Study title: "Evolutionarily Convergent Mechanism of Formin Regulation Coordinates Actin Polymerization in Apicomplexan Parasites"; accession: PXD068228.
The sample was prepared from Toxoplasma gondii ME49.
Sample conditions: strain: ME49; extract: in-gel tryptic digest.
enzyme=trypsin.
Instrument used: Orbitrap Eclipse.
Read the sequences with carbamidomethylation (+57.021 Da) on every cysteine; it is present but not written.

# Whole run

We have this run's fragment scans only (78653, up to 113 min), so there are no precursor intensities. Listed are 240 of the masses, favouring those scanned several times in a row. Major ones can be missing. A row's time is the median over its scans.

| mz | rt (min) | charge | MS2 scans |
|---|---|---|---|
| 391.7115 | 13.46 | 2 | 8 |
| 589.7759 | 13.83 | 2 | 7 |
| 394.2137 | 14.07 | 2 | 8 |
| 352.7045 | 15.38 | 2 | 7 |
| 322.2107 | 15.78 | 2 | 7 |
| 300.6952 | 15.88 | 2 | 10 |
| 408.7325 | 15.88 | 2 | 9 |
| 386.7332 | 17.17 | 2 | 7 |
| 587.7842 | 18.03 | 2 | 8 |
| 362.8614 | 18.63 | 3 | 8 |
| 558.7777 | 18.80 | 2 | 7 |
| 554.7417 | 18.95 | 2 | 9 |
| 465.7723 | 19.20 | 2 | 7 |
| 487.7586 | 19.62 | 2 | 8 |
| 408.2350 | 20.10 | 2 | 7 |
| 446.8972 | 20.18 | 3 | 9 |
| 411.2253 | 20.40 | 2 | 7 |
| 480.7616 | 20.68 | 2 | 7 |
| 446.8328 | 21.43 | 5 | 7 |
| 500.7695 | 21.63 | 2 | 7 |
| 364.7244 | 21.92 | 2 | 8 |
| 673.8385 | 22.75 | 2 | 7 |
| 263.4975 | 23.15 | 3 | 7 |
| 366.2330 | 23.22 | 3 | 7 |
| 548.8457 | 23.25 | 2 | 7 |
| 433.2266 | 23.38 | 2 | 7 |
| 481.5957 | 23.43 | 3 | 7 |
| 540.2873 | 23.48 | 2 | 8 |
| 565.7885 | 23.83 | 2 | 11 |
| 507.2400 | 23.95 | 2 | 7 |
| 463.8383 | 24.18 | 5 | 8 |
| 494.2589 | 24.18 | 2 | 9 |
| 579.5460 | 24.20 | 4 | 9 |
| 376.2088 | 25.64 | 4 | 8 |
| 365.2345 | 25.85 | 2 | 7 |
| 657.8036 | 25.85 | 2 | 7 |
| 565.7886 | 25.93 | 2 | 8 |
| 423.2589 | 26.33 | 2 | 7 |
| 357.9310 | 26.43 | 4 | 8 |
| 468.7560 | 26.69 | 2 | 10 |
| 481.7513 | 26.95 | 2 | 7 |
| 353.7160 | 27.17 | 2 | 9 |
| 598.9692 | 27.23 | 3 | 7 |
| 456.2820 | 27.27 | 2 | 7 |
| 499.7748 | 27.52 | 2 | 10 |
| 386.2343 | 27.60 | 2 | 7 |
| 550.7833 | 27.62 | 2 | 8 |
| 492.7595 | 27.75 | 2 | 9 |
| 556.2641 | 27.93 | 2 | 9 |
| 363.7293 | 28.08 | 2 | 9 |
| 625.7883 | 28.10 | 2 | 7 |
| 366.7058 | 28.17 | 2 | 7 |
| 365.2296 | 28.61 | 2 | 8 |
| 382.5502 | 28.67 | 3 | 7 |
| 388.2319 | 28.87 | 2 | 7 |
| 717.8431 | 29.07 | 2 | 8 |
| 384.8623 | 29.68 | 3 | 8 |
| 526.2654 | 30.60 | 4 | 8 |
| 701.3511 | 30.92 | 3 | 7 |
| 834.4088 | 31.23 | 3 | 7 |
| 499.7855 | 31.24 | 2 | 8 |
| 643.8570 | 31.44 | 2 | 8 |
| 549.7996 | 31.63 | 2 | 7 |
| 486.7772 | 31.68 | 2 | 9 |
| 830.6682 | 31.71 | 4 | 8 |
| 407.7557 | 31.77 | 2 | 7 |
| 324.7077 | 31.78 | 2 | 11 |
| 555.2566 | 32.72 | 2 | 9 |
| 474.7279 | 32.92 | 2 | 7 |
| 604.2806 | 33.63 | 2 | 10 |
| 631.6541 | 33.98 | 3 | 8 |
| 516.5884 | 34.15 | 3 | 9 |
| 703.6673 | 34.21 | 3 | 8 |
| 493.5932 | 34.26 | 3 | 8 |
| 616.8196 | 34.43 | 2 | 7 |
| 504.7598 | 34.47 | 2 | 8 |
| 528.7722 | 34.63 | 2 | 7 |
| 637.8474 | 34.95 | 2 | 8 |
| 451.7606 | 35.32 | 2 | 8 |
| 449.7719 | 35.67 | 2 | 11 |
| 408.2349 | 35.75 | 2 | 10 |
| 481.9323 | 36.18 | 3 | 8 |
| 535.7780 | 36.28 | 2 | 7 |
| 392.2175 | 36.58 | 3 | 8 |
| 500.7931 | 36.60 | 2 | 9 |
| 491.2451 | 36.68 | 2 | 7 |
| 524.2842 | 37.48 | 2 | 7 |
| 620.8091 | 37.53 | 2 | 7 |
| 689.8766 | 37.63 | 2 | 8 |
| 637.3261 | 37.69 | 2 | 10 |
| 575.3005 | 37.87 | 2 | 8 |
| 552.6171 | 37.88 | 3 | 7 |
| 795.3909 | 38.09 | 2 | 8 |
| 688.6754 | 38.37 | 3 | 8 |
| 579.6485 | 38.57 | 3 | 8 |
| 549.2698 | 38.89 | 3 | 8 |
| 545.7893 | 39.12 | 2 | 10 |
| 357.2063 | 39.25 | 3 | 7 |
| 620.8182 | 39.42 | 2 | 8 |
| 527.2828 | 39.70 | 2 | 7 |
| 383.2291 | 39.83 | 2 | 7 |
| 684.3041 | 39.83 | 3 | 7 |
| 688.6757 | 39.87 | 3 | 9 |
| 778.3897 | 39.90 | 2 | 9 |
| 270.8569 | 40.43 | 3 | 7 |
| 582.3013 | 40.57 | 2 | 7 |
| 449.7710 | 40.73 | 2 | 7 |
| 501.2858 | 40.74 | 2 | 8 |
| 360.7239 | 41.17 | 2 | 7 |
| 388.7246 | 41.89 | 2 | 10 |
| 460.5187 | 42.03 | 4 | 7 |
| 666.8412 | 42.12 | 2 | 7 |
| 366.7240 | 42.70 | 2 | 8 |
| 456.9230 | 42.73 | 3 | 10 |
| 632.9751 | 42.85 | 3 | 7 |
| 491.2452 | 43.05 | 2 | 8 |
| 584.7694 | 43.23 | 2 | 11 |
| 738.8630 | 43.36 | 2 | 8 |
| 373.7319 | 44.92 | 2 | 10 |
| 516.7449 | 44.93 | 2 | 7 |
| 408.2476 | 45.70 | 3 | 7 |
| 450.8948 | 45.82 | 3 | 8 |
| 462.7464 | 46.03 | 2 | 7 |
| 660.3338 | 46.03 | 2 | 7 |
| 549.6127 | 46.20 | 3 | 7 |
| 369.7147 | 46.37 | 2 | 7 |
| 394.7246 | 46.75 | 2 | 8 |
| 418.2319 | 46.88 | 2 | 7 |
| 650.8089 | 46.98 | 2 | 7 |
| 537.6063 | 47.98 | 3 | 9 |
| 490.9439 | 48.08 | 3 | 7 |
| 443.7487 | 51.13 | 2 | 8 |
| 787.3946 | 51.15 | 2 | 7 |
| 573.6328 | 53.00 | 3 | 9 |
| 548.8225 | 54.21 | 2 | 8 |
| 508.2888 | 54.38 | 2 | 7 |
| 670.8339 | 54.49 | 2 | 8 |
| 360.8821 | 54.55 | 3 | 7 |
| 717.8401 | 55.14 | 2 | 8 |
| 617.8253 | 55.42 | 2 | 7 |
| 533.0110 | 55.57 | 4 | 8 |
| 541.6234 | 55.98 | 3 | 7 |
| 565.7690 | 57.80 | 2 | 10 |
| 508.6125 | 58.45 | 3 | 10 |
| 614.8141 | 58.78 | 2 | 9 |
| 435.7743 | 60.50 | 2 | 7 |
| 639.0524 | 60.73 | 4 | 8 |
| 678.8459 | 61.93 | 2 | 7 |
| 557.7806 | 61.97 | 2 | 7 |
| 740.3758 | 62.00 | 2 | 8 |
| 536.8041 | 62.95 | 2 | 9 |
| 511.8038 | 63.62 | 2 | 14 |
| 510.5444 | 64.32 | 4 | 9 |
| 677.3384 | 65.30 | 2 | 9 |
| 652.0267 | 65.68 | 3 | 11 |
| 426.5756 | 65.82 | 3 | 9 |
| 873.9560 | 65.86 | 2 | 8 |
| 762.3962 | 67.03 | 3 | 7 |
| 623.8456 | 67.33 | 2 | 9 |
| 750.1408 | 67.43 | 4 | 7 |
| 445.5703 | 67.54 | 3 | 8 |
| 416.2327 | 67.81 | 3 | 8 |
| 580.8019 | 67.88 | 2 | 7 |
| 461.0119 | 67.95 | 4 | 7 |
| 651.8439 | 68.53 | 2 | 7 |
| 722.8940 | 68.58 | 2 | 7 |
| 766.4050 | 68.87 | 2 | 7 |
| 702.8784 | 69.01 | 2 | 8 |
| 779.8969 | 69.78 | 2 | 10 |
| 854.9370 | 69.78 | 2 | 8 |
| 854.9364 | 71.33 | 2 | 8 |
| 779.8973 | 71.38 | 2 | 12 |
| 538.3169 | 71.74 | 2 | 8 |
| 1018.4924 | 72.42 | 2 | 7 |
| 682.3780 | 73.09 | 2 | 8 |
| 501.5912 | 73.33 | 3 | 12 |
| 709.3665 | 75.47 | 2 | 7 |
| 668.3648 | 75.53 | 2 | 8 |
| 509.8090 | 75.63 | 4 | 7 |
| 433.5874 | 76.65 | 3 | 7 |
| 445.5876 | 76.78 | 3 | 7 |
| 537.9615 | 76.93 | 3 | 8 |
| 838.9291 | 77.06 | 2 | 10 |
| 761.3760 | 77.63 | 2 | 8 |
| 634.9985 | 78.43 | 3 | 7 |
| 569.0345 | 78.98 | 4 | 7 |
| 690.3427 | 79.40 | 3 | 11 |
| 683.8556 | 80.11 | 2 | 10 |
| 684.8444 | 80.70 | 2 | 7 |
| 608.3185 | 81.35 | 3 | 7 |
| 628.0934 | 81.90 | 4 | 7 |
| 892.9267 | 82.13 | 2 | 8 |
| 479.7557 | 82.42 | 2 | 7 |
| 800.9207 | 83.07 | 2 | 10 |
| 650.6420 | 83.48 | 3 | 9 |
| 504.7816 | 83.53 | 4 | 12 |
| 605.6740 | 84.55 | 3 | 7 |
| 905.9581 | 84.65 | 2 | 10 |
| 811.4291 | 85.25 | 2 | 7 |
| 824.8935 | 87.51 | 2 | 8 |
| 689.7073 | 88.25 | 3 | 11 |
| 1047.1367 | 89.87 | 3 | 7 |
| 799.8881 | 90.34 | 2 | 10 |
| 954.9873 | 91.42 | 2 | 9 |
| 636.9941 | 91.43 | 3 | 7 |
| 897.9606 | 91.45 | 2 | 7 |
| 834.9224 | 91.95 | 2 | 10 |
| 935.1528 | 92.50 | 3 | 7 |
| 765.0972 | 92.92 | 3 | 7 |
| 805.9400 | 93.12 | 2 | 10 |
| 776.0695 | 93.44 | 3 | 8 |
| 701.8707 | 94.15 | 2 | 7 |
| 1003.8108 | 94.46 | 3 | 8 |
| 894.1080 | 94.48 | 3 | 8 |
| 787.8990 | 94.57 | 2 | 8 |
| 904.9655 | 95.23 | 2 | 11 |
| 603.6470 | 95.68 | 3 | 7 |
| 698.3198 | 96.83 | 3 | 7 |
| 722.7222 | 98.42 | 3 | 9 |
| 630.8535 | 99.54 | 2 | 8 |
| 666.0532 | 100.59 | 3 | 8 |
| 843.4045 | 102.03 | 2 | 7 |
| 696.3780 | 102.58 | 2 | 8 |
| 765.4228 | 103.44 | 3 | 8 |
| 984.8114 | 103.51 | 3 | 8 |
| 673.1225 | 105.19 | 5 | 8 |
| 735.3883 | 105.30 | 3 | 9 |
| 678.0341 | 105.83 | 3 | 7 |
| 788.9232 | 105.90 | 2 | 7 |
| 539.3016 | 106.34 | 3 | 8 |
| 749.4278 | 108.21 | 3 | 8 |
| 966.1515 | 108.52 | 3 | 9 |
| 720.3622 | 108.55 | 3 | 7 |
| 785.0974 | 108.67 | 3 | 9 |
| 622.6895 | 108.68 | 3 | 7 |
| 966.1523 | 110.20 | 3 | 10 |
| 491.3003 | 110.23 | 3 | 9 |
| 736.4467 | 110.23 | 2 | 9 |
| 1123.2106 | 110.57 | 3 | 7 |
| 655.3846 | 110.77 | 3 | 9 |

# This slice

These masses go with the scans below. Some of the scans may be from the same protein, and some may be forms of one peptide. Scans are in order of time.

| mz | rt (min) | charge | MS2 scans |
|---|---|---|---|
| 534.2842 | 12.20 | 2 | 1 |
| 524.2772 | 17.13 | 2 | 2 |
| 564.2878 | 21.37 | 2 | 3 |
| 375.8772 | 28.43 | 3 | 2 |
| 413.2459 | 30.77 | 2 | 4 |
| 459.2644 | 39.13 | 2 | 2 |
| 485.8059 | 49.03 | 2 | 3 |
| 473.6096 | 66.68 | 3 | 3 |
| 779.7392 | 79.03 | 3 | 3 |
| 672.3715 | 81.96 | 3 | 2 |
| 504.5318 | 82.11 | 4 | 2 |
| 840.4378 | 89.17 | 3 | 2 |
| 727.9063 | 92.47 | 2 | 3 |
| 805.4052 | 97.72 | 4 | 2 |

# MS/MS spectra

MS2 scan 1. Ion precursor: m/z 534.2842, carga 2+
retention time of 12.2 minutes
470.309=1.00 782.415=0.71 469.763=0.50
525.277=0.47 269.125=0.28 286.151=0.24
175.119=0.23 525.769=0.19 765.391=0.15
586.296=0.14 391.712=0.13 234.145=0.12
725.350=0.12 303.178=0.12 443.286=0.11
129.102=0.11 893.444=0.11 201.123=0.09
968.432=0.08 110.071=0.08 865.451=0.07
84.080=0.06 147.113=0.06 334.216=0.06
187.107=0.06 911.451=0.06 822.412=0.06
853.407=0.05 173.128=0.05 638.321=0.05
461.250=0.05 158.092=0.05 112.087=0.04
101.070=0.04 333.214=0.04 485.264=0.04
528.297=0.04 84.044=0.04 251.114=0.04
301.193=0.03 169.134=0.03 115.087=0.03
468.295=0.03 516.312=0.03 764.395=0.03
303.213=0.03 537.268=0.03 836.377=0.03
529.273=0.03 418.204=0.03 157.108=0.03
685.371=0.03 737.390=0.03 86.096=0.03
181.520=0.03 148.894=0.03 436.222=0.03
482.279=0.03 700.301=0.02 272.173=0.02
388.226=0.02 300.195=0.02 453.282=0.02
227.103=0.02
Annotation:
175.12,y1
303.18,y3
529.27,y5
586.30,y6
782.42,y8
391.71,y8(2+)
469.76,y9(2+)
286.15,b2
765.39,b7
822.41,b8
893.44,b9
157.11,y1-H2O
158.09,y1-NH3
461.25,y9-NH3(2+)
269.13,b2-NH3
737.39,a7
865.45,a9
525.28,p-H2O(2+)
525.77,p-NH3(2+)
227.10,internal PE
537.27,internal PVGPEG
84.04,E-H2O immonium
112.09,R-NH3 immonium
Suggested sequence: ERPVGPEGAR, 99%

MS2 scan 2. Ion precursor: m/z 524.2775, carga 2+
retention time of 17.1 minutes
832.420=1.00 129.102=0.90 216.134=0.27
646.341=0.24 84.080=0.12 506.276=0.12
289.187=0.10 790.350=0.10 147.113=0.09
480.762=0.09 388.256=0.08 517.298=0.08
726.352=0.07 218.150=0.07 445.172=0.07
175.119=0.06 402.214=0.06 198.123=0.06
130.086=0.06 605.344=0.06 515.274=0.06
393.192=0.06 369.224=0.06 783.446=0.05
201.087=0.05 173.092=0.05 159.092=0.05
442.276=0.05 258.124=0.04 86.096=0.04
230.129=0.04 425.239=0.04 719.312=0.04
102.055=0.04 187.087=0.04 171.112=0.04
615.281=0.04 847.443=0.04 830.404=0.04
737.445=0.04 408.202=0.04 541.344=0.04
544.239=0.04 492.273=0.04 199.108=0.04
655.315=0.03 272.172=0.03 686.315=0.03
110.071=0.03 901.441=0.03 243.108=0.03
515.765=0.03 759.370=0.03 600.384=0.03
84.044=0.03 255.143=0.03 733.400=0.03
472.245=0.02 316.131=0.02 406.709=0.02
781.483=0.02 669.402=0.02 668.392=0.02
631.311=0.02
Annotation:
147.11,y1
218.15,y2
289.19,y3
388.26,y4
517.30,y5
646.34,y6
832.42,y7
480.76,y8(2+)
216.13,b2
402.21,b3
759.37,b6
830.40,b7
901.44,b8
129.10,y1-H2O
130.09,y1-NH3
408.20,y7-NH3(2+)
472.25,y8-NH3(2+)
198.12,b2-H2O
199.11,b2-NH3
515.27,p-H2O(2+)
515.77,p-NH3(2+)
171.11,internal VA
316.13,internal WE
445.17,internal WEE
544.24,internal WEEV
84.04,E-H2O immonium
84.08,K-NH3 immonium
102.06,E immonium
159.09,W immonium
Suggested sequence: SKWEEVAAK, 99%

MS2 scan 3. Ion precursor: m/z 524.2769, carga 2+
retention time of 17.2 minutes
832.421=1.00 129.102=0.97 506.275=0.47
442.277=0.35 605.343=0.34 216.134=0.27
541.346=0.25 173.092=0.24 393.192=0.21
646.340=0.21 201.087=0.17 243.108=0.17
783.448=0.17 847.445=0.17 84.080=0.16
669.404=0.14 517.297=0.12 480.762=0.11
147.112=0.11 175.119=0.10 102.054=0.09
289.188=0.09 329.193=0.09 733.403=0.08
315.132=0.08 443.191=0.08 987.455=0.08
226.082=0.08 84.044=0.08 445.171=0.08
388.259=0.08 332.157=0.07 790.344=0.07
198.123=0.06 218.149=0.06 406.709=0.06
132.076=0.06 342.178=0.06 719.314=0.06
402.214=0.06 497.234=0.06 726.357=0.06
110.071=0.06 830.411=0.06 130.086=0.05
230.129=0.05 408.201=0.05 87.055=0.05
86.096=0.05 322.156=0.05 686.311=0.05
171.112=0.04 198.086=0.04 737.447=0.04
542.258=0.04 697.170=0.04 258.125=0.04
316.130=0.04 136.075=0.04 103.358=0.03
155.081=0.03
Same precursor as scan 2 and at about the same time. The peaks in common include scan 2's y1, y2, y3, y4, y5, y6, y7 and y8(2+).
Annotation:
147.11,y1
218.15,y2
289.19,y3
388.26,y4
517.30,y5
646.34,y6
832.42,y7
480.76,y8(2+)
216.13,b2
402.21,b3
830.41,b7
129.10,y1-H2O
130.09,y1-NH3
408.20,y7-NH3(2+)
198.12,b2-H2O
445.17,internal WEE
84.04,E-H2O immonium
84.08,K-NH3 immonium
102.05,E immonium
Suggested sequence: SKWEEVAAK, 99%

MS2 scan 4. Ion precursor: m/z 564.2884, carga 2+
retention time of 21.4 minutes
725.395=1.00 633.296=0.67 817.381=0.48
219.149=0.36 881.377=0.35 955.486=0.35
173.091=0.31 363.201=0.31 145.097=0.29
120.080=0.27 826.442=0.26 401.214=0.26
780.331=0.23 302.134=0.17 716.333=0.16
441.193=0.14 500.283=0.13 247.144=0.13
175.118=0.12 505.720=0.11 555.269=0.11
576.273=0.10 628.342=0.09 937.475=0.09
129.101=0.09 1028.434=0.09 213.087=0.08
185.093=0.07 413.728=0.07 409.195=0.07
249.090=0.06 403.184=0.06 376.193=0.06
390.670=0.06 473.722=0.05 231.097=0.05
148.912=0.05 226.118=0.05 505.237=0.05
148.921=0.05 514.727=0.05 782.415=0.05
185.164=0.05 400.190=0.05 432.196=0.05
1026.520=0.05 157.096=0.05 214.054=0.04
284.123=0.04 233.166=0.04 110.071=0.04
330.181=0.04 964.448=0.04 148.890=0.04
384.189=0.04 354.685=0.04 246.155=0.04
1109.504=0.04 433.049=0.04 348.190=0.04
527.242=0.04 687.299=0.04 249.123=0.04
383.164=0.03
Annotation:
175.12,y1
401.21,y3
500.28,y4
628.34,y5
725.40,y6
363.20,y6(2+)
826.44,y7
413.73,y7(2+)
955.49,y8
1026.52,y9
173.09,b2
302.13,b3
403.18,b4
384.19,y3-NH3
354.69,y6-NH3(2+)
937.48,y8-H2O
284.12,b3-H2O
145.10,a2
213.09,internal ET-H2O
226.12,internal PQ
231.10,internal ET
Suggested sequence: TAETPQVPER, 99%
Probable co-eluting peptide: VFTM[+15.9949]GAENSR/2 at m/z 564.26, with b2 247.14, b3 348.19, y3 376.19, y4 505.24, y5 576.27, y6 633.30, y7 780.33, y8 881.38

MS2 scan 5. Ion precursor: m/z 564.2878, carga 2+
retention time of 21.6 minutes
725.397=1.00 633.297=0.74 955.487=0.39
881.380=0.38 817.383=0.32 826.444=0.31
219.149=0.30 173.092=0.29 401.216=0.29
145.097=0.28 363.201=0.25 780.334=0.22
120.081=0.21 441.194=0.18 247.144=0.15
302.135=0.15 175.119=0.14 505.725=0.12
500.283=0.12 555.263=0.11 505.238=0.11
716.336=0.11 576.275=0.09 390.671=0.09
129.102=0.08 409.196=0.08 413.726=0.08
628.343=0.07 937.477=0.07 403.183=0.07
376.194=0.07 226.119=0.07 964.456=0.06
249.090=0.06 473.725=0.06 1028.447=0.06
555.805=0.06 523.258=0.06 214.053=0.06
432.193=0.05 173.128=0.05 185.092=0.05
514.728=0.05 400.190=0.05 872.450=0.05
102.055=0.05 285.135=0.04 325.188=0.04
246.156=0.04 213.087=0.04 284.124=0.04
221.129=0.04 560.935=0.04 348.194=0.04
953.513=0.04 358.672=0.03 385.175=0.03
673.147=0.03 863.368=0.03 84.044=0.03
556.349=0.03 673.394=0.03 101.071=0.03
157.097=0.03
The same precursor as scan 4 and at about the same time. Shared peaks include scan 4's y3, y4, y5, y6, y6(2+), y7, y7(2+) and y8.
Annotation:
175.12,y1
401.22,y3
500.28,y4
628.34,y5
725.40,y6
363.20,y6(2+)
826.44,y7
413.73,y7(2+)
955.49,y8
173.09,b2
302.14,b3
403.18,b4
937.48,y8-H2O
284.12,b3-H2O
385.18,b4-H2O
145.10,a2
226.12,internal PQ
325.19,internal PQV
84.04,E-H2O immonium
101.07,Q immonium
102.06,E immonium
Suggested sequence: TAETPQVPER, 99%
Probable co-eluting peptide: VFTM[+15.9949]GAENSR/2 at m/z 564.26, with b2 247.14, b3 348.19, y3 376.19, y4 505.24, y5 576.28, y6 633.30, y7 780.33, y8 881.38, y9 1028.45

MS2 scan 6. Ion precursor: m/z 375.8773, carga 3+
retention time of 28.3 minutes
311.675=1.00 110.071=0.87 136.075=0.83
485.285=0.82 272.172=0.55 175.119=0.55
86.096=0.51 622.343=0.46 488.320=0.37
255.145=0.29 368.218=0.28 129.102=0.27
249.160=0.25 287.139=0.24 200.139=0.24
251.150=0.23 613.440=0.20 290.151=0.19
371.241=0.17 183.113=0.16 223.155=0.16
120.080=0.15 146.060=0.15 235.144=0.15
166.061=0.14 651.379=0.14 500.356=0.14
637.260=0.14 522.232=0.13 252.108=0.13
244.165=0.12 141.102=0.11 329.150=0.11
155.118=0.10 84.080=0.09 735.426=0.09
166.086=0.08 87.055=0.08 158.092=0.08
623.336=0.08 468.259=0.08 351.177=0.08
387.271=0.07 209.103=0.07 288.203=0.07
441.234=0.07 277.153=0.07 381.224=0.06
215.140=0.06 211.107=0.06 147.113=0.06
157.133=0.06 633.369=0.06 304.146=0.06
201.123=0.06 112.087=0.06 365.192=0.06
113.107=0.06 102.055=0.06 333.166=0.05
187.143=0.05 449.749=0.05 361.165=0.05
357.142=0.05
Annotation:
175.12,y1
272.17,y2
371.24,y3
485.29,y4
622.34,y5
311.68,y5(2+)
735.43,y6
368.22,y6(2+)
449.75,y7(2+)
158.09,y1-NH3
255.15,y2-NH3
468.26,y4-NH3
441.23,y7-NH3(2+)
211.11,b2-NH3
623.34,b5-H2O
87.06,a1
200.14,a2
223.16,internal IH-CO
249.16,internal LY-CO
251.15,internal IH
252.11,internal HN
277.15,internal LY
351.18,internal HNV
365.19,internal IHN
86.10,L/I immonium
110.07,H immonium
112.09,R-NH3 immonium
136.08,Y immonium
Suggested sequence: NLYIHNVPR, 99%

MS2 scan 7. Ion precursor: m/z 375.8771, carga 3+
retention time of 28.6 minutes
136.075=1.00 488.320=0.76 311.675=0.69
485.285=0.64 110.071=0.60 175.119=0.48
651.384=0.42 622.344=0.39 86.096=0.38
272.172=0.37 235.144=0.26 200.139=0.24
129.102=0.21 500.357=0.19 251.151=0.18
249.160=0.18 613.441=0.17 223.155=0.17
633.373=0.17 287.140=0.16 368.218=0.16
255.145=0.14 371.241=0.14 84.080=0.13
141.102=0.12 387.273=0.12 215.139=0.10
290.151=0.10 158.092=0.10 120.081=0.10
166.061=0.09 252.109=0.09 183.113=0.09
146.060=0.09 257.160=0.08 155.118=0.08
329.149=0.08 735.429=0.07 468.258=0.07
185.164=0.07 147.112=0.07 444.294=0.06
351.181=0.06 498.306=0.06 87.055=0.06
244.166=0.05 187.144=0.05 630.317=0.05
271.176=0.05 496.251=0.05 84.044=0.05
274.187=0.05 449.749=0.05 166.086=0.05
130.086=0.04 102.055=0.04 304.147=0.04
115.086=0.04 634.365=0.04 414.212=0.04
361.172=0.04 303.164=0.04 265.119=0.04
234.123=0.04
Same precursor as scan 6 and at about the same time. The peaks in common include scan 6's y2, y3, y4, y5, y5(2+), y6, y6(2+) and y7(2+).
Annotation:
175.12,y1
272.17,y2
371.24,y3
485.29,y4
622.34,y5
311.68,y5(2+)
735.43,y6
368.22,y6(2+)
449.75,y7(2+)
158.09,y1-NH3
255.15,y2-NH3
468.26,y4-NH3
303.16,y5-NH3(2+)
87.06,a1
200.14,a2
223.16,internal IH-CO
251.15,internal IH
252.11,internal HN
351.18,internal HNV
414.21,internal YIH
86.10,L/I immonium
110.07,H immonium
136.08,Y immonium
Suggested sequence: NLYIHNVPR, 99%

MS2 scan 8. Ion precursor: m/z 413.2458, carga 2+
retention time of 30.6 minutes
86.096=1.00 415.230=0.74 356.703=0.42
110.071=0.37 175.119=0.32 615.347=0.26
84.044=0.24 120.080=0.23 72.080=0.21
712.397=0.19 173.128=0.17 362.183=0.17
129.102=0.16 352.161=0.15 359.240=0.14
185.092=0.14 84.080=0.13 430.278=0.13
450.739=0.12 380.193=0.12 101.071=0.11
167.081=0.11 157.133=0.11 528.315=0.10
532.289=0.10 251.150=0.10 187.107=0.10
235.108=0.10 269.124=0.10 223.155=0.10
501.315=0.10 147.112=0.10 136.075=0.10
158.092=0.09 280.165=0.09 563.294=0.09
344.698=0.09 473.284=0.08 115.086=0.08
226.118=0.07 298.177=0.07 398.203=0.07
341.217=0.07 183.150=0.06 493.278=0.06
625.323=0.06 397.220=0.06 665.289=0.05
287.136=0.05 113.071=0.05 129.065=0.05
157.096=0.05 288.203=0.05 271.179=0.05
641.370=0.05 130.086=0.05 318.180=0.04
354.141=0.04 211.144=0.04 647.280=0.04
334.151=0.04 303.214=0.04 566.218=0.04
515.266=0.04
Annotation:
147.11,y1
318.18,y3
415.23,y4
528.32,y5
615.35,y6
712.40,y7
356.70,y7(2+)
211.14,b2
298.18,b3
129.10,y1-H2O
130.09,y1-NH3
397.22,y4-H2O
398.20,y4-NH3
280.17,b3-H2O
183.15,a2
269.12,internal PGN
84.08,K-NH3 immonium
86.10,L/I immonium
Suggested sequence: IPSLPGNK, 99%
Probable co-eluting peptide: DVHPDTAAAALR/3 at m/z 412.88, with y1 175.12, y2 288.20, b3 352.16, y3 359.24, y4 430.28, y5 501.32, b6 665.29

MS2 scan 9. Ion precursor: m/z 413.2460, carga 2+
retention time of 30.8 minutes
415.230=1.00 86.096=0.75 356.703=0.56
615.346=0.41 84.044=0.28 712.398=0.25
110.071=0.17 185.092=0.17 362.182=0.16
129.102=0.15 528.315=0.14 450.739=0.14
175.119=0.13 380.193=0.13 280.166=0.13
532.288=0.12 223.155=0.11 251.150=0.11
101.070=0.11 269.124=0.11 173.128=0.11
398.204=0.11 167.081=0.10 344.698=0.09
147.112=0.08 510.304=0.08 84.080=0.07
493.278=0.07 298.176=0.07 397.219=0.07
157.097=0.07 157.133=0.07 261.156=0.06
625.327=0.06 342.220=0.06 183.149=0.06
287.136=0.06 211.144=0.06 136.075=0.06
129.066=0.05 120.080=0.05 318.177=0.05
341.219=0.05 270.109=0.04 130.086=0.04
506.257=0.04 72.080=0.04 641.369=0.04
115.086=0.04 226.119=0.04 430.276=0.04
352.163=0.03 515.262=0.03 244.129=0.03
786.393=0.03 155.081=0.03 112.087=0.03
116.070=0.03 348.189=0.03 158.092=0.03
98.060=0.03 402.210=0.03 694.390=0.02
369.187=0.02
Same precursor as scan 8 and at about the same time. The peaks in common include that scan's b3, y1, y3, y4, y5, y6, y7 and y7(2+).
Annotation:
147.11,y1
261.16,y2
318.18,y3
415.23,y4
528.32,y5
615.35,y6
712.40,y7
356.70,y7(2+)
211.14,b2
298.18,b3
129.10,y1-H2O
130.09,y1-NH3
244.13,y2-NH3
397.22,y4-H2O
398.20,y4-NH3
694.39,y7-H2O
348.19,y7-NH3(2+)
280.17,b3-H2O
183.15,a2
155.08,internal PG
157.10,internal PS-CO
167.08,internal PS-H2O
185.09,internal PS
269.12,internal PGN
84.08,K-NH3 immonium
86.10,L/I immonium
Suggested sequence: IPSLPGNK, 99%

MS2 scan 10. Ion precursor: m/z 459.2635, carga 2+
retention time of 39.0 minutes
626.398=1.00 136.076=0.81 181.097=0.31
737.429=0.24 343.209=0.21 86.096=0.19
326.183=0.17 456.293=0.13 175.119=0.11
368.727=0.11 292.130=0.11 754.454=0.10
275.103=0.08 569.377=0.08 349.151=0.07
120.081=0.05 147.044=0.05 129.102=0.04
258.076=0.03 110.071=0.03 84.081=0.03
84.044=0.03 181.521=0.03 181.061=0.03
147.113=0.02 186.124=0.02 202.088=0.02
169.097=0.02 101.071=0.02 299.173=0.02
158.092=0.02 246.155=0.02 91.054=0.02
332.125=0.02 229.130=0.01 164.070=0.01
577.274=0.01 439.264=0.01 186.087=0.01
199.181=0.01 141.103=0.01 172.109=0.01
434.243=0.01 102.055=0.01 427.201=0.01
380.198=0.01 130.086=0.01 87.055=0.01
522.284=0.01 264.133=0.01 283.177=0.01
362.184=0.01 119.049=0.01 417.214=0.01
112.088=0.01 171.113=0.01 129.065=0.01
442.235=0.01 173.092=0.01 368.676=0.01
Annotation:
175.12,y1
246.16,y2
343.21,y3
456.29,y4
569.38,y5
626.40,y6
754.45,y7
292.13,b2
349.15,b3
158.09,y1-NH3
229.13,y2-NH3
326.18,y3-NH3
439.26,y4-NH3
737.43,y7-NH3
275.10,b2-NH3
332.13,b3-NH3
264.13,a2
141.10,internal PA-CO
169.10,internal PA
171.11,internal GL
186.09,internal QG
299.17,internal QGL
84.04,Q-NH3 immonium
86.10,L/I immonium
101.07,Q immonium
112.09,R-NH3 immonium
136.08,Y immonium
Suggested sequence: YQGLLPAR, 99%

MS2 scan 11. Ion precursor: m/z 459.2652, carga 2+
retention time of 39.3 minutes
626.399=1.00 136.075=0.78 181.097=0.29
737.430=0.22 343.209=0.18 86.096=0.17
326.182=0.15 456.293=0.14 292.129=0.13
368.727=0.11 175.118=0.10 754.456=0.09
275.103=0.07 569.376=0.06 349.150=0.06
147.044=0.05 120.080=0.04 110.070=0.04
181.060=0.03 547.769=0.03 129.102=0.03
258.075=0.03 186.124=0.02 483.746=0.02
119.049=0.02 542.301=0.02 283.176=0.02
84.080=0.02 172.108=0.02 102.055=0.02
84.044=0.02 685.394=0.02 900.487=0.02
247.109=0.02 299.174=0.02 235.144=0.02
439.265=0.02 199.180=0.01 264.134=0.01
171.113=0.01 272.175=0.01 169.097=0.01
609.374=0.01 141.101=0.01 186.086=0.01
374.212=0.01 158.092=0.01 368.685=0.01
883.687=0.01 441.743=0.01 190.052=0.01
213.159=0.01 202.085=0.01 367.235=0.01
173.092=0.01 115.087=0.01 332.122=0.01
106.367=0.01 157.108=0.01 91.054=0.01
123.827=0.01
The same precursor as scan 10 and at about the same time. Recurring here: scan 10's b2, b3, y1, y3, y4, y5, y6 and y7.
Annotation:
175.12,y1
343.21,y3
456.29,y4
569.38,y5
626.40,y6
754.46,y7
292.13,b2
349.15,b3
157.11,y1-H2O
158.09,y1-NH3
326.18,y3-NH3
439.27,y4-NH3
609.37,y6-NH3
737.43,y7-NH3
275.10,b2-NH3
332.12,b3-NH3
264.13,a2
141.10,internal PA-CO
169.10,internal PA
171.11,internal GL
186.09,internal QG
299.17,internal QGL
84.04,Q-NH3 immonium
86.10,L/I immonium
136.08,Y immonium
Suggested sequence: YQGLLPAR, 99%

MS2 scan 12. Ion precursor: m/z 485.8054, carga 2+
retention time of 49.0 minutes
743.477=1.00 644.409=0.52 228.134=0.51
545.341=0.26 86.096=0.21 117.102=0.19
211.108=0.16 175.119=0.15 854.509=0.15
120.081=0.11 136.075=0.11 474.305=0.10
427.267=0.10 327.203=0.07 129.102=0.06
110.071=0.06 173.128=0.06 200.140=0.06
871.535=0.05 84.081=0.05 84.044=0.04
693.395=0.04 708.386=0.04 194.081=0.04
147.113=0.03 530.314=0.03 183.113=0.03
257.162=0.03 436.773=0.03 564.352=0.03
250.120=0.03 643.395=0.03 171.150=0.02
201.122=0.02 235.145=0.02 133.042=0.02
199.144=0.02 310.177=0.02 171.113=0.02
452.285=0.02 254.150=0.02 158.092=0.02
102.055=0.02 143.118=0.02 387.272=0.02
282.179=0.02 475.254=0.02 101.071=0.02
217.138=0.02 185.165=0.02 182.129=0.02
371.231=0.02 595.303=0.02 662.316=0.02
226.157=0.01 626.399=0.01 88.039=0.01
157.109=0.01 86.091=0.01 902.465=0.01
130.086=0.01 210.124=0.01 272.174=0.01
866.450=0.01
Annotation:
175.12,y1
387.27,y3
474.31,y4
545.34,y5
644.41,y6
743.48,y7
871.54,y8
228.13,b2
327.20,b3
157.11,y1-H2O
158.09,y1-NH3
257.16,y2-NH3
626.40,y6-H2O
854.51,y8-NH3
427.27,y8-H2O(2+)
210.12,b2-H2O
211.11,b2-NH3
310.18,b3-NH3
200.14,a2
143.12,internal VA-CO
171.11,internal VA
171.15,internal VV-CO
173.13,internal SL-CO
183.11,internal SL-H2O
199.14,internal VV
201.12,internal SL
371.23,internal VASL
84.04,Q-NH3 immonium
86.10,L/I immonium
101.07,Q immonium
Suggested sequence: VQVVASLVR, 99%

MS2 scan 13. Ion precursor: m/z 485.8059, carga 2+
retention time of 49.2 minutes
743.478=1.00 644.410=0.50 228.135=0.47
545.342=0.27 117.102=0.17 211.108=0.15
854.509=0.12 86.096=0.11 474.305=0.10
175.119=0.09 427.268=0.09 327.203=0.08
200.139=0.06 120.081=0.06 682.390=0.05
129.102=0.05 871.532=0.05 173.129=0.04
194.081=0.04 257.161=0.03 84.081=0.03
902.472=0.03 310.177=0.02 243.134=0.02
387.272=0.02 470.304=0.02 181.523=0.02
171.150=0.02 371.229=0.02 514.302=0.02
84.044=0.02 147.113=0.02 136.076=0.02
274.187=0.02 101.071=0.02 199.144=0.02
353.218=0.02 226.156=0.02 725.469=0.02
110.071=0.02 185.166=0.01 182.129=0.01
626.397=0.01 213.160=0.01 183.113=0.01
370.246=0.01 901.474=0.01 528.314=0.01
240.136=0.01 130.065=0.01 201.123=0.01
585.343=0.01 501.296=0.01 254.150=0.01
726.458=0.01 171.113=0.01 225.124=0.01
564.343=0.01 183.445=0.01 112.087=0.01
The same precursor as scan 12 and at about the same time. The peaks in common include scan 12's b3, y1, y3, y4, y5, y6, y7 and y8.
Annotation:
175.12,y1
274.19,y2
387.27,y3
474.31,y4
545.34,y5
644.41,y6
743.48,y7
871.53,y8
228.14,b2
327.20,b3
257.16,y2-NH3
370.25,y3-NH3
528.31,y5-NH3
626.40,y6-H2O
725.47,y7-H2O
726.46,y7-NH3
854.51,y8-NH3
427.27,y8-H2O(2+)
211.11,b2-NH3
310.18,b3-NH3
200.14,a2
171.11,internal VA
171.15,internal VV-CO
173.13,internal SL-CO
183.11,internal SL-H2O
185.17,internal LV-CO
199.14,internal VV
201.12,internal SL
213.16,internal LV
371.23,internal VASL
84.04,Q-NH3 immonium
86.10,L/I immonium
101.07,Q immonium
112.09,R-NH3 immonium
Suggested sequence: VQVVASLVR, 99%

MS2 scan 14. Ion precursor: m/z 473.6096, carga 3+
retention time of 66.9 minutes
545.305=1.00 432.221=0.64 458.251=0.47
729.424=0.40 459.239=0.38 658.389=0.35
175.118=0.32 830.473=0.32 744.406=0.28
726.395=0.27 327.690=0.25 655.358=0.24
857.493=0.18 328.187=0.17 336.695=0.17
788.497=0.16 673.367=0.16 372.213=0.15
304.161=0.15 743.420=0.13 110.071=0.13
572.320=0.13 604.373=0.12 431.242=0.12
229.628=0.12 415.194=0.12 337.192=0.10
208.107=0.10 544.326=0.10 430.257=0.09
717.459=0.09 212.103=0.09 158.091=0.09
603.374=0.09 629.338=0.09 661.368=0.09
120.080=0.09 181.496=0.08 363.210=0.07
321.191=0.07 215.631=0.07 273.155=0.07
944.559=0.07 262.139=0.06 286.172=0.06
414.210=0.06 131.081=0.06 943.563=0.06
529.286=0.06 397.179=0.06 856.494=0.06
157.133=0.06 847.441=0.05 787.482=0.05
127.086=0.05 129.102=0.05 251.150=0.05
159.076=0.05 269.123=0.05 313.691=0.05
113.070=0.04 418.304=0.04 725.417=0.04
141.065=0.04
Annotation:
175.12,y1
304.16,y2
432.22,y3
545.31,y4
273.16,y4(2+)
658.39,y5
729.42,y6
830.47,y7
943.56,y8
158.09,y1-NH3
414.21,y3-H2O
415.19,y3-NH3
208.11,b2-H2O
321.19,b3-H2O
458.25,b4-H2O
459.24,b4-NH3
229.63,b4-H2O(2+)
572.32,b5-NH3
286.17,b5-H2O(2+)
673.37,b6-NH3
336.70,b6-H2O(2+)
743.42,b7-H2O
744.41,b7-NH3
372.21,b7-H2O(2+)
857.49,b8-NH3
251.15,internal LH
110.07,H immonium
944.56,y8+i
Suggested sequence: QPLHLTALLQER, 99%

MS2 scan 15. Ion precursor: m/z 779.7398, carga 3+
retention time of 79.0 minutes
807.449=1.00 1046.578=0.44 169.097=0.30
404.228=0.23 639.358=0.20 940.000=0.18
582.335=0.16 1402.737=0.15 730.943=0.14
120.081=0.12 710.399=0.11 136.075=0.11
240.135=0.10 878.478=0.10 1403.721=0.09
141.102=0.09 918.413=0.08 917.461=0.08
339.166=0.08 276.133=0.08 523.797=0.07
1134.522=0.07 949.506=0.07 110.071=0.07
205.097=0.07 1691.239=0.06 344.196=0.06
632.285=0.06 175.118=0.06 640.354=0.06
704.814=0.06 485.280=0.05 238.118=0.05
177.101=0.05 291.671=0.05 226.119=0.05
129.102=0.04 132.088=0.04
Annotation:
175.12,y1
485.28,y5
582.34,y6
291.67,y6(2+)
639.36,y7
710.40,y8
807.45,y9
404.23,y9(2+)
878.48,y10
949.51,y11
1046.58,y12
523.80,y12(2+)
1402.74,y16
205.10,b2
276.13,b3
917.46,b10-H2O
177.10,a2
141.10,internal PA-CO
169.10,internal PA
226.12,internal PAG
240.14,internal PAA
120.08,F immonium
Suggested sequence: GFAASSFPAVPASTPAAPAGPPGGVR, 90%

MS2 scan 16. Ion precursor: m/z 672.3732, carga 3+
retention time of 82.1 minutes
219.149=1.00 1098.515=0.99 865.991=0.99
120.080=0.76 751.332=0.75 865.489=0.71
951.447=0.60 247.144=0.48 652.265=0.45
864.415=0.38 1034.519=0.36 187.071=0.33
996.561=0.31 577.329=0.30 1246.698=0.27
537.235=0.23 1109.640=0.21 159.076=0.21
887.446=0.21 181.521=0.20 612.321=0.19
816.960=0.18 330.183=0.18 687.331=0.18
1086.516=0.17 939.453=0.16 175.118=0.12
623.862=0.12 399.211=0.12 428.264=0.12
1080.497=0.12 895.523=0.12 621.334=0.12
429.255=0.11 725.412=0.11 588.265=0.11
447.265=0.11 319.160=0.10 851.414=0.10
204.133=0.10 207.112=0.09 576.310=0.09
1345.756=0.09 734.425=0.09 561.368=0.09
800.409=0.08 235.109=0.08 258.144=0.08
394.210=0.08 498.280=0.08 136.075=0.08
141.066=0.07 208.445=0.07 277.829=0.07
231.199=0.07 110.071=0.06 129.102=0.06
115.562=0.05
Annotation:
175.12,y1
399.21,y3
498.28,y4
612.32,y5
725.41,y6
895.52,y8
996.56,y9
1109.64,y10
1246.70,y11
623.86,y11(2+)
1345.76,y12
816.96,y15(2+)
865.49,y16(2+)
577.33,y16(3+)
187.07,b2
159.08,a2
258.14,a3
621.33,internal PSSLVH
110.07,H immonium
865.99,y16(2+)+i
Suggested sequence: GEVPSSLVHLTGLLNVSHR, 99%

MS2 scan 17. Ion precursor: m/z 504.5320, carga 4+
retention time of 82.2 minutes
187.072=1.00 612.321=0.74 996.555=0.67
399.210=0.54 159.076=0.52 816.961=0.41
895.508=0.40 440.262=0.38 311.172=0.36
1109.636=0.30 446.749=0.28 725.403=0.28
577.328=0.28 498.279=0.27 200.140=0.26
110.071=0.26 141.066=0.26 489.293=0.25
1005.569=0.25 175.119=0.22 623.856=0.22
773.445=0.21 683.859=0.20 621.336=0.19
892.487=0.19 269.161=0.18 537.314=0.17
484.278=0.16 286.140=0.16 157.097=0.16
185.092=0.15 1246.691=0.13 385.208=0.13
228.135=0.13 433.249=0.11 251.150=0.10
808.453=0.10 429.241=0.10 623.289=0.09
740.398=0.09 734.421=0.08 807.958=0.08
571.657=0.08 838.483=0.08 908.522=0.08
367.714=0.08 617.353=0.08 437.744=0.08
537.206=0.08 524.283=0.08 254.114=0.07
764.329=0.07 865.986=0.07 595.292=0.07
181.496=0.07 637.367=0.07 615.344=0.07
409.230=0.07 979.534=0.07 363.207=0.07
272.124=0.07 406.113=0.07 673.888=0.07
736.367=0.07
Same neutral mass as scan 16, in a different charge state and at about the same time. The peaks in common include scan 16's y6, y8, y9, y10, y11, y11(2+), y15(2+) and y16(3+).
Annotation:
175.12,y1
399.21,y3
498.28,y4
612.32,y5
725.40,y6
363.21,y6(2+)
838.48,y7
895.51,y8
996.56,y9
1109.64,y10
1246.69,y11
623.86,y11(2+)
773.45,y14(2+)
816.96,y15(2+)
577.33,y16(3+)
433.25,y16(4+)
979.53,y18(2+)
187.07,b2
286.14,b3
595.29,y5-NH3
615.34,y11-NH3(2+)
807.96,y15-H2O(2+)
808.45,y15-NH3(2+)
159.08,a2
157.10,internal PS-CO
185.09,internal PS
200.14,internal LN-CO
228.14,internal LN
251.15,internal HL
254.11,internal PSS-H2O
272.12,internal PSS
385.21,internal PSSL
484.28,internal PSSLV
621.34,internal PSSLVH
110.07,H immonium
Suggested sequence: GEVPSSLVHLTGLLNVSHR, 99%

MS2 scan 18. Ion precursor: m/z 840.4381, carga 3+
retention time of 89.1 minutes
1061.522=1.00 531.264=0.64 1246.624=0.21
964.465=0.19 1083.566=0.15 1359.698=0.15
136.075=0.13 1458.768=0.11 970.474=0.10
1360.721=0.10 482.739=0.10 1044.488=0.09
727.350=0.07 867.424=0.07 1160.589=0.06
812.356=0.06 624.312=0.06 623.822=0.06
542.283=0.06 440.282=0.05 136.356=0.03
Annotation:
867.42,y7
964.47,y8
482.74,y8(2+)
1061.52,y9
531.26,y9(2+)
1160.59,y10
970.47,b10
1083.57,b11
542.28,b11(2+)
1246.62,b12
623.82,b12(2+)
1359.70,b13
1458.77,b14
1044.49,y9-NH3
136.08,Y immonium
Suggested sequence: AGVANVGTHYIYLVPPNCSLFAR, 90%

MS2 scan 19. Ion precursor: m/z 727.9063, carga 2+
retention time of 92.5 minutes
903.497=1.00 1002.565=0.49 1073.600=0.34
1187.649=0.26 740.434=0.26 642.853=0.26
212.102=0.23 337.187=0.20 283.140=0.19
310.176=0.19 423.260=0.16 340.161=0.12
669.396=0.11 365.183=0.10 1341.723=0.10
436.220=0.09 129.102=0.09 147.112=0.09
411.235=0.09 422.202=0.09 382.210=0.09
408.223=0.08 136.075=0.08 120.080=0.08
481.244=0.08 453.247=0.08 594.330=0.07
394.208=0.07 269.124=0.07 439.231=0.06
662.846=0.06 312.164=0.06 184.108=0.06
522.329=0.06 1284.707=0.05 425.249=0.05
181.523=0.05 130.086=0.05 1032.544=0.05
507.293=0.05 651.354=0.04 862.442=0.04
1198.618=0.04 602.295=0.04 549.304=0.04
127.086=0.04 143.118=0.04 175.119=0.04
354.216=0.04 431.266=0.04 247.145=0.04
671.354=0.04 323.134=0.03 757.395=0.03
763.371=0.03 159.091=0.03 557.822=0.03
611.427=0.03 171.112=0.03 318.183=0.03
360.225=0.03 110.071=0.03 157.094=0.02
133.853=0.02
Annotation:
147.11,y1
310.18,y2
423.26,y3
522.33,y4
669.40,y5
740.43,y6
903.50,y7
1002.57,y8
1073.60,y9
1187.65,y10
594.33,y10(2+)
1284.71,y11
642.85,y11(2+)
1341.72,y12
671.35,y12(2+)
171.11,b2
382.21,b4
453.25,b5
1032.54,b10
129.10,y1-H2O
130.09,y1-NH3
662.85,y12-NH3(2+)
365.18,b4-NH3
436.22,b5-NH3
143.12,a2
354.22,a4
425.25,a5
184.11,internal PN-CO
212.10,internal PN
247.15,internal FV
269.12,internal GPN
283.14,internal PNA
318.18,internal AFV
340.16,internal GPNA
360.23,internal FVL
431.27,internal AFVL
481.24,internal VYAF
120.08,F immonium
136.08,Y immonium
Suggested sequence: IGPNAVYAFVLYK, 99%

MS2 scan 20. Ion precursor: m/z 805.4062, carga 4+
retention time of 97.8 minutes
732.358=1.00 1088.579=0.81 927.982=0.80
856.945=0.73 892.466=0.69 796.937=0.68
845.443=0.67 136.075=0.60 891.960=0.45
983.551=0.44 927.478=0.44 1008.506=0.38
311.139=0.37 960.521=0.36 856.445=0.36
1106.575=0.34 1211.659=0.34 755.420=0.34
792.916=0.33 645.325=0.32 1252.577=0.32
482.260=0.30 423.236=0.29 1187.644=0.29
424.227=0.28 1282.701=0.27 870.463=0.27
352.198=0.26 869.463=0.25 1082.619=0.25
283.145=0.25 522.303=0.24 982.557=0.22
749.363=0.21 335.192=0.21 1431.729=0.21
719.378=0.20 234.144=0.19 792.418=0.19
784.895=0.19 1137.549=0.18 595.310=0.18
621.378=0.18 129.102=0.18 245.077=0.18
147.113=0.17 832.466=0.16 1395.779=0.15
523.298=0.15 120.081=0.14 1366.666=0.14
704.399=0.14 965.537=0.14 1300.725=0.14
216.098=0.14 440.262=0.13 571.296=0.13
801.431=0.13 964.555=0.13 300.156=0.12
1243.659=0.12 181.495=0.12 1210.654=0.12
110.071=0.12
Annotation:
147.11,y1
234.14,y2
335.19,y3
482.26,y4
645.33,y5
732.36,y6
845.44,y7
1008.51,y8
1137.55,y9
1252.58,y10
352.20,b3
423.24,b4
522.30,b5
621.38,b6
964.56,b9
792.42,b15(2+)
856.45,b16(2+)
571.30,b16(3+)
891.96,b17(2+)
927.48,b18(2+)
129.10,y1-H2O
719.38,b14-H2O(2+)
245.08,internal DE
283.15,internal YF-CO
300.16,internal ALD
311.14,internal YF
110.07,H immonium
120.08,F immonium
136.08,Y immonium
792.92,b15(2+)+i
856.95,b16(2+)+i
892.47,b17(2+)+i
927.98,b18(2+)+i
Suggested sequence: TIHAVVTLEAAHPDQQAALDEYISYFTSK, 99%

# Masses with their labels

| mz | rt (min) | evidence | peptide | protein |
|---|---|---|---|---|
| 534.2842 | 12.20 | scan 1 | ERPVGPEGAR | SPOC domain-containing protein (S8G5M4) |
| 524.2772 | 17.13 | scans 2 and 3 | SKWEEVAAK | SPOC domain-containing protein (S8G5M4) |
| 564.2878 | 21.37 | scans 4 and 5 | TAETPQVPER | SPOC domain-containing protein (S8G5M4) |
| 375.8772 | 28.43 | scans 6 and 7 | NLYIHNVPR | SPOC domain-containing protein (S8G5M4) |
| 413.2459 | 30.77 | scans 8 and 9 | IPSLPGNK | SPOC domain-containing protein (S8G5M4) |
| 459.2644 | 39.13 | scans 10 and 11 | YQGLLPAR | SPOC domain-containing protein (S8G5M4) |
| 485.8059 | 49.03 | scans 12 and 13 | VQVVASLVR | SPOC domain-containing protein (S8G5M4) |
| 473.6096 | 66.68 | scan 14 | QPLHLTALLQER | SPOC domain-containing protein (S8G5M4) |
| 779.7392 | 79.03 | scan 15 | GFAASSFPAVPASTPAAPAGPPGGVR | SPOC domain-containing protein (S8G5M4) |
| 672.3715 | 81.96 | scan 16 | GEVPSSLVHLTGLLNVSHR | SPOC domain-containing protein (S8G5M4) |
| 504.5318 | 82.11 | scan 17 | GEVPSSLVHLTGLLNVSHR | SPOC domain-containing protein (S8G5M4) |
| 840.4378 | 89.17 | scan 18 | AGVANVGTHYIYLVPPNCSLFAR | SPOC domain-containing protein (S8G5M4) |
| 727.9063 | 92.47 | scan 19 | IGPNAVYAFVLYK | SPOC domain-containing protein (S8G5M4) |
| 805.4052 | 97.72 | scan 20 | TIHAVVTLEAAHPDQQAALDEYISYFTSK | SPOC domain-containing protein (S8G5M4) |

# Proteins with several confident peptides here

- Scans 1, 2, 3, 4, 5, 6, 7, 8, 9, 10, 11, 12, 13, 14, 15, 16, 17, 18, 19 and 20: 13 peptides of SPOC domain-containing protein (TGME49_224720, S8G5M4). These scans cover residues 130-148, 176-188, 361-372, 378-421, 461-526 and 529-559 of its 704 residues.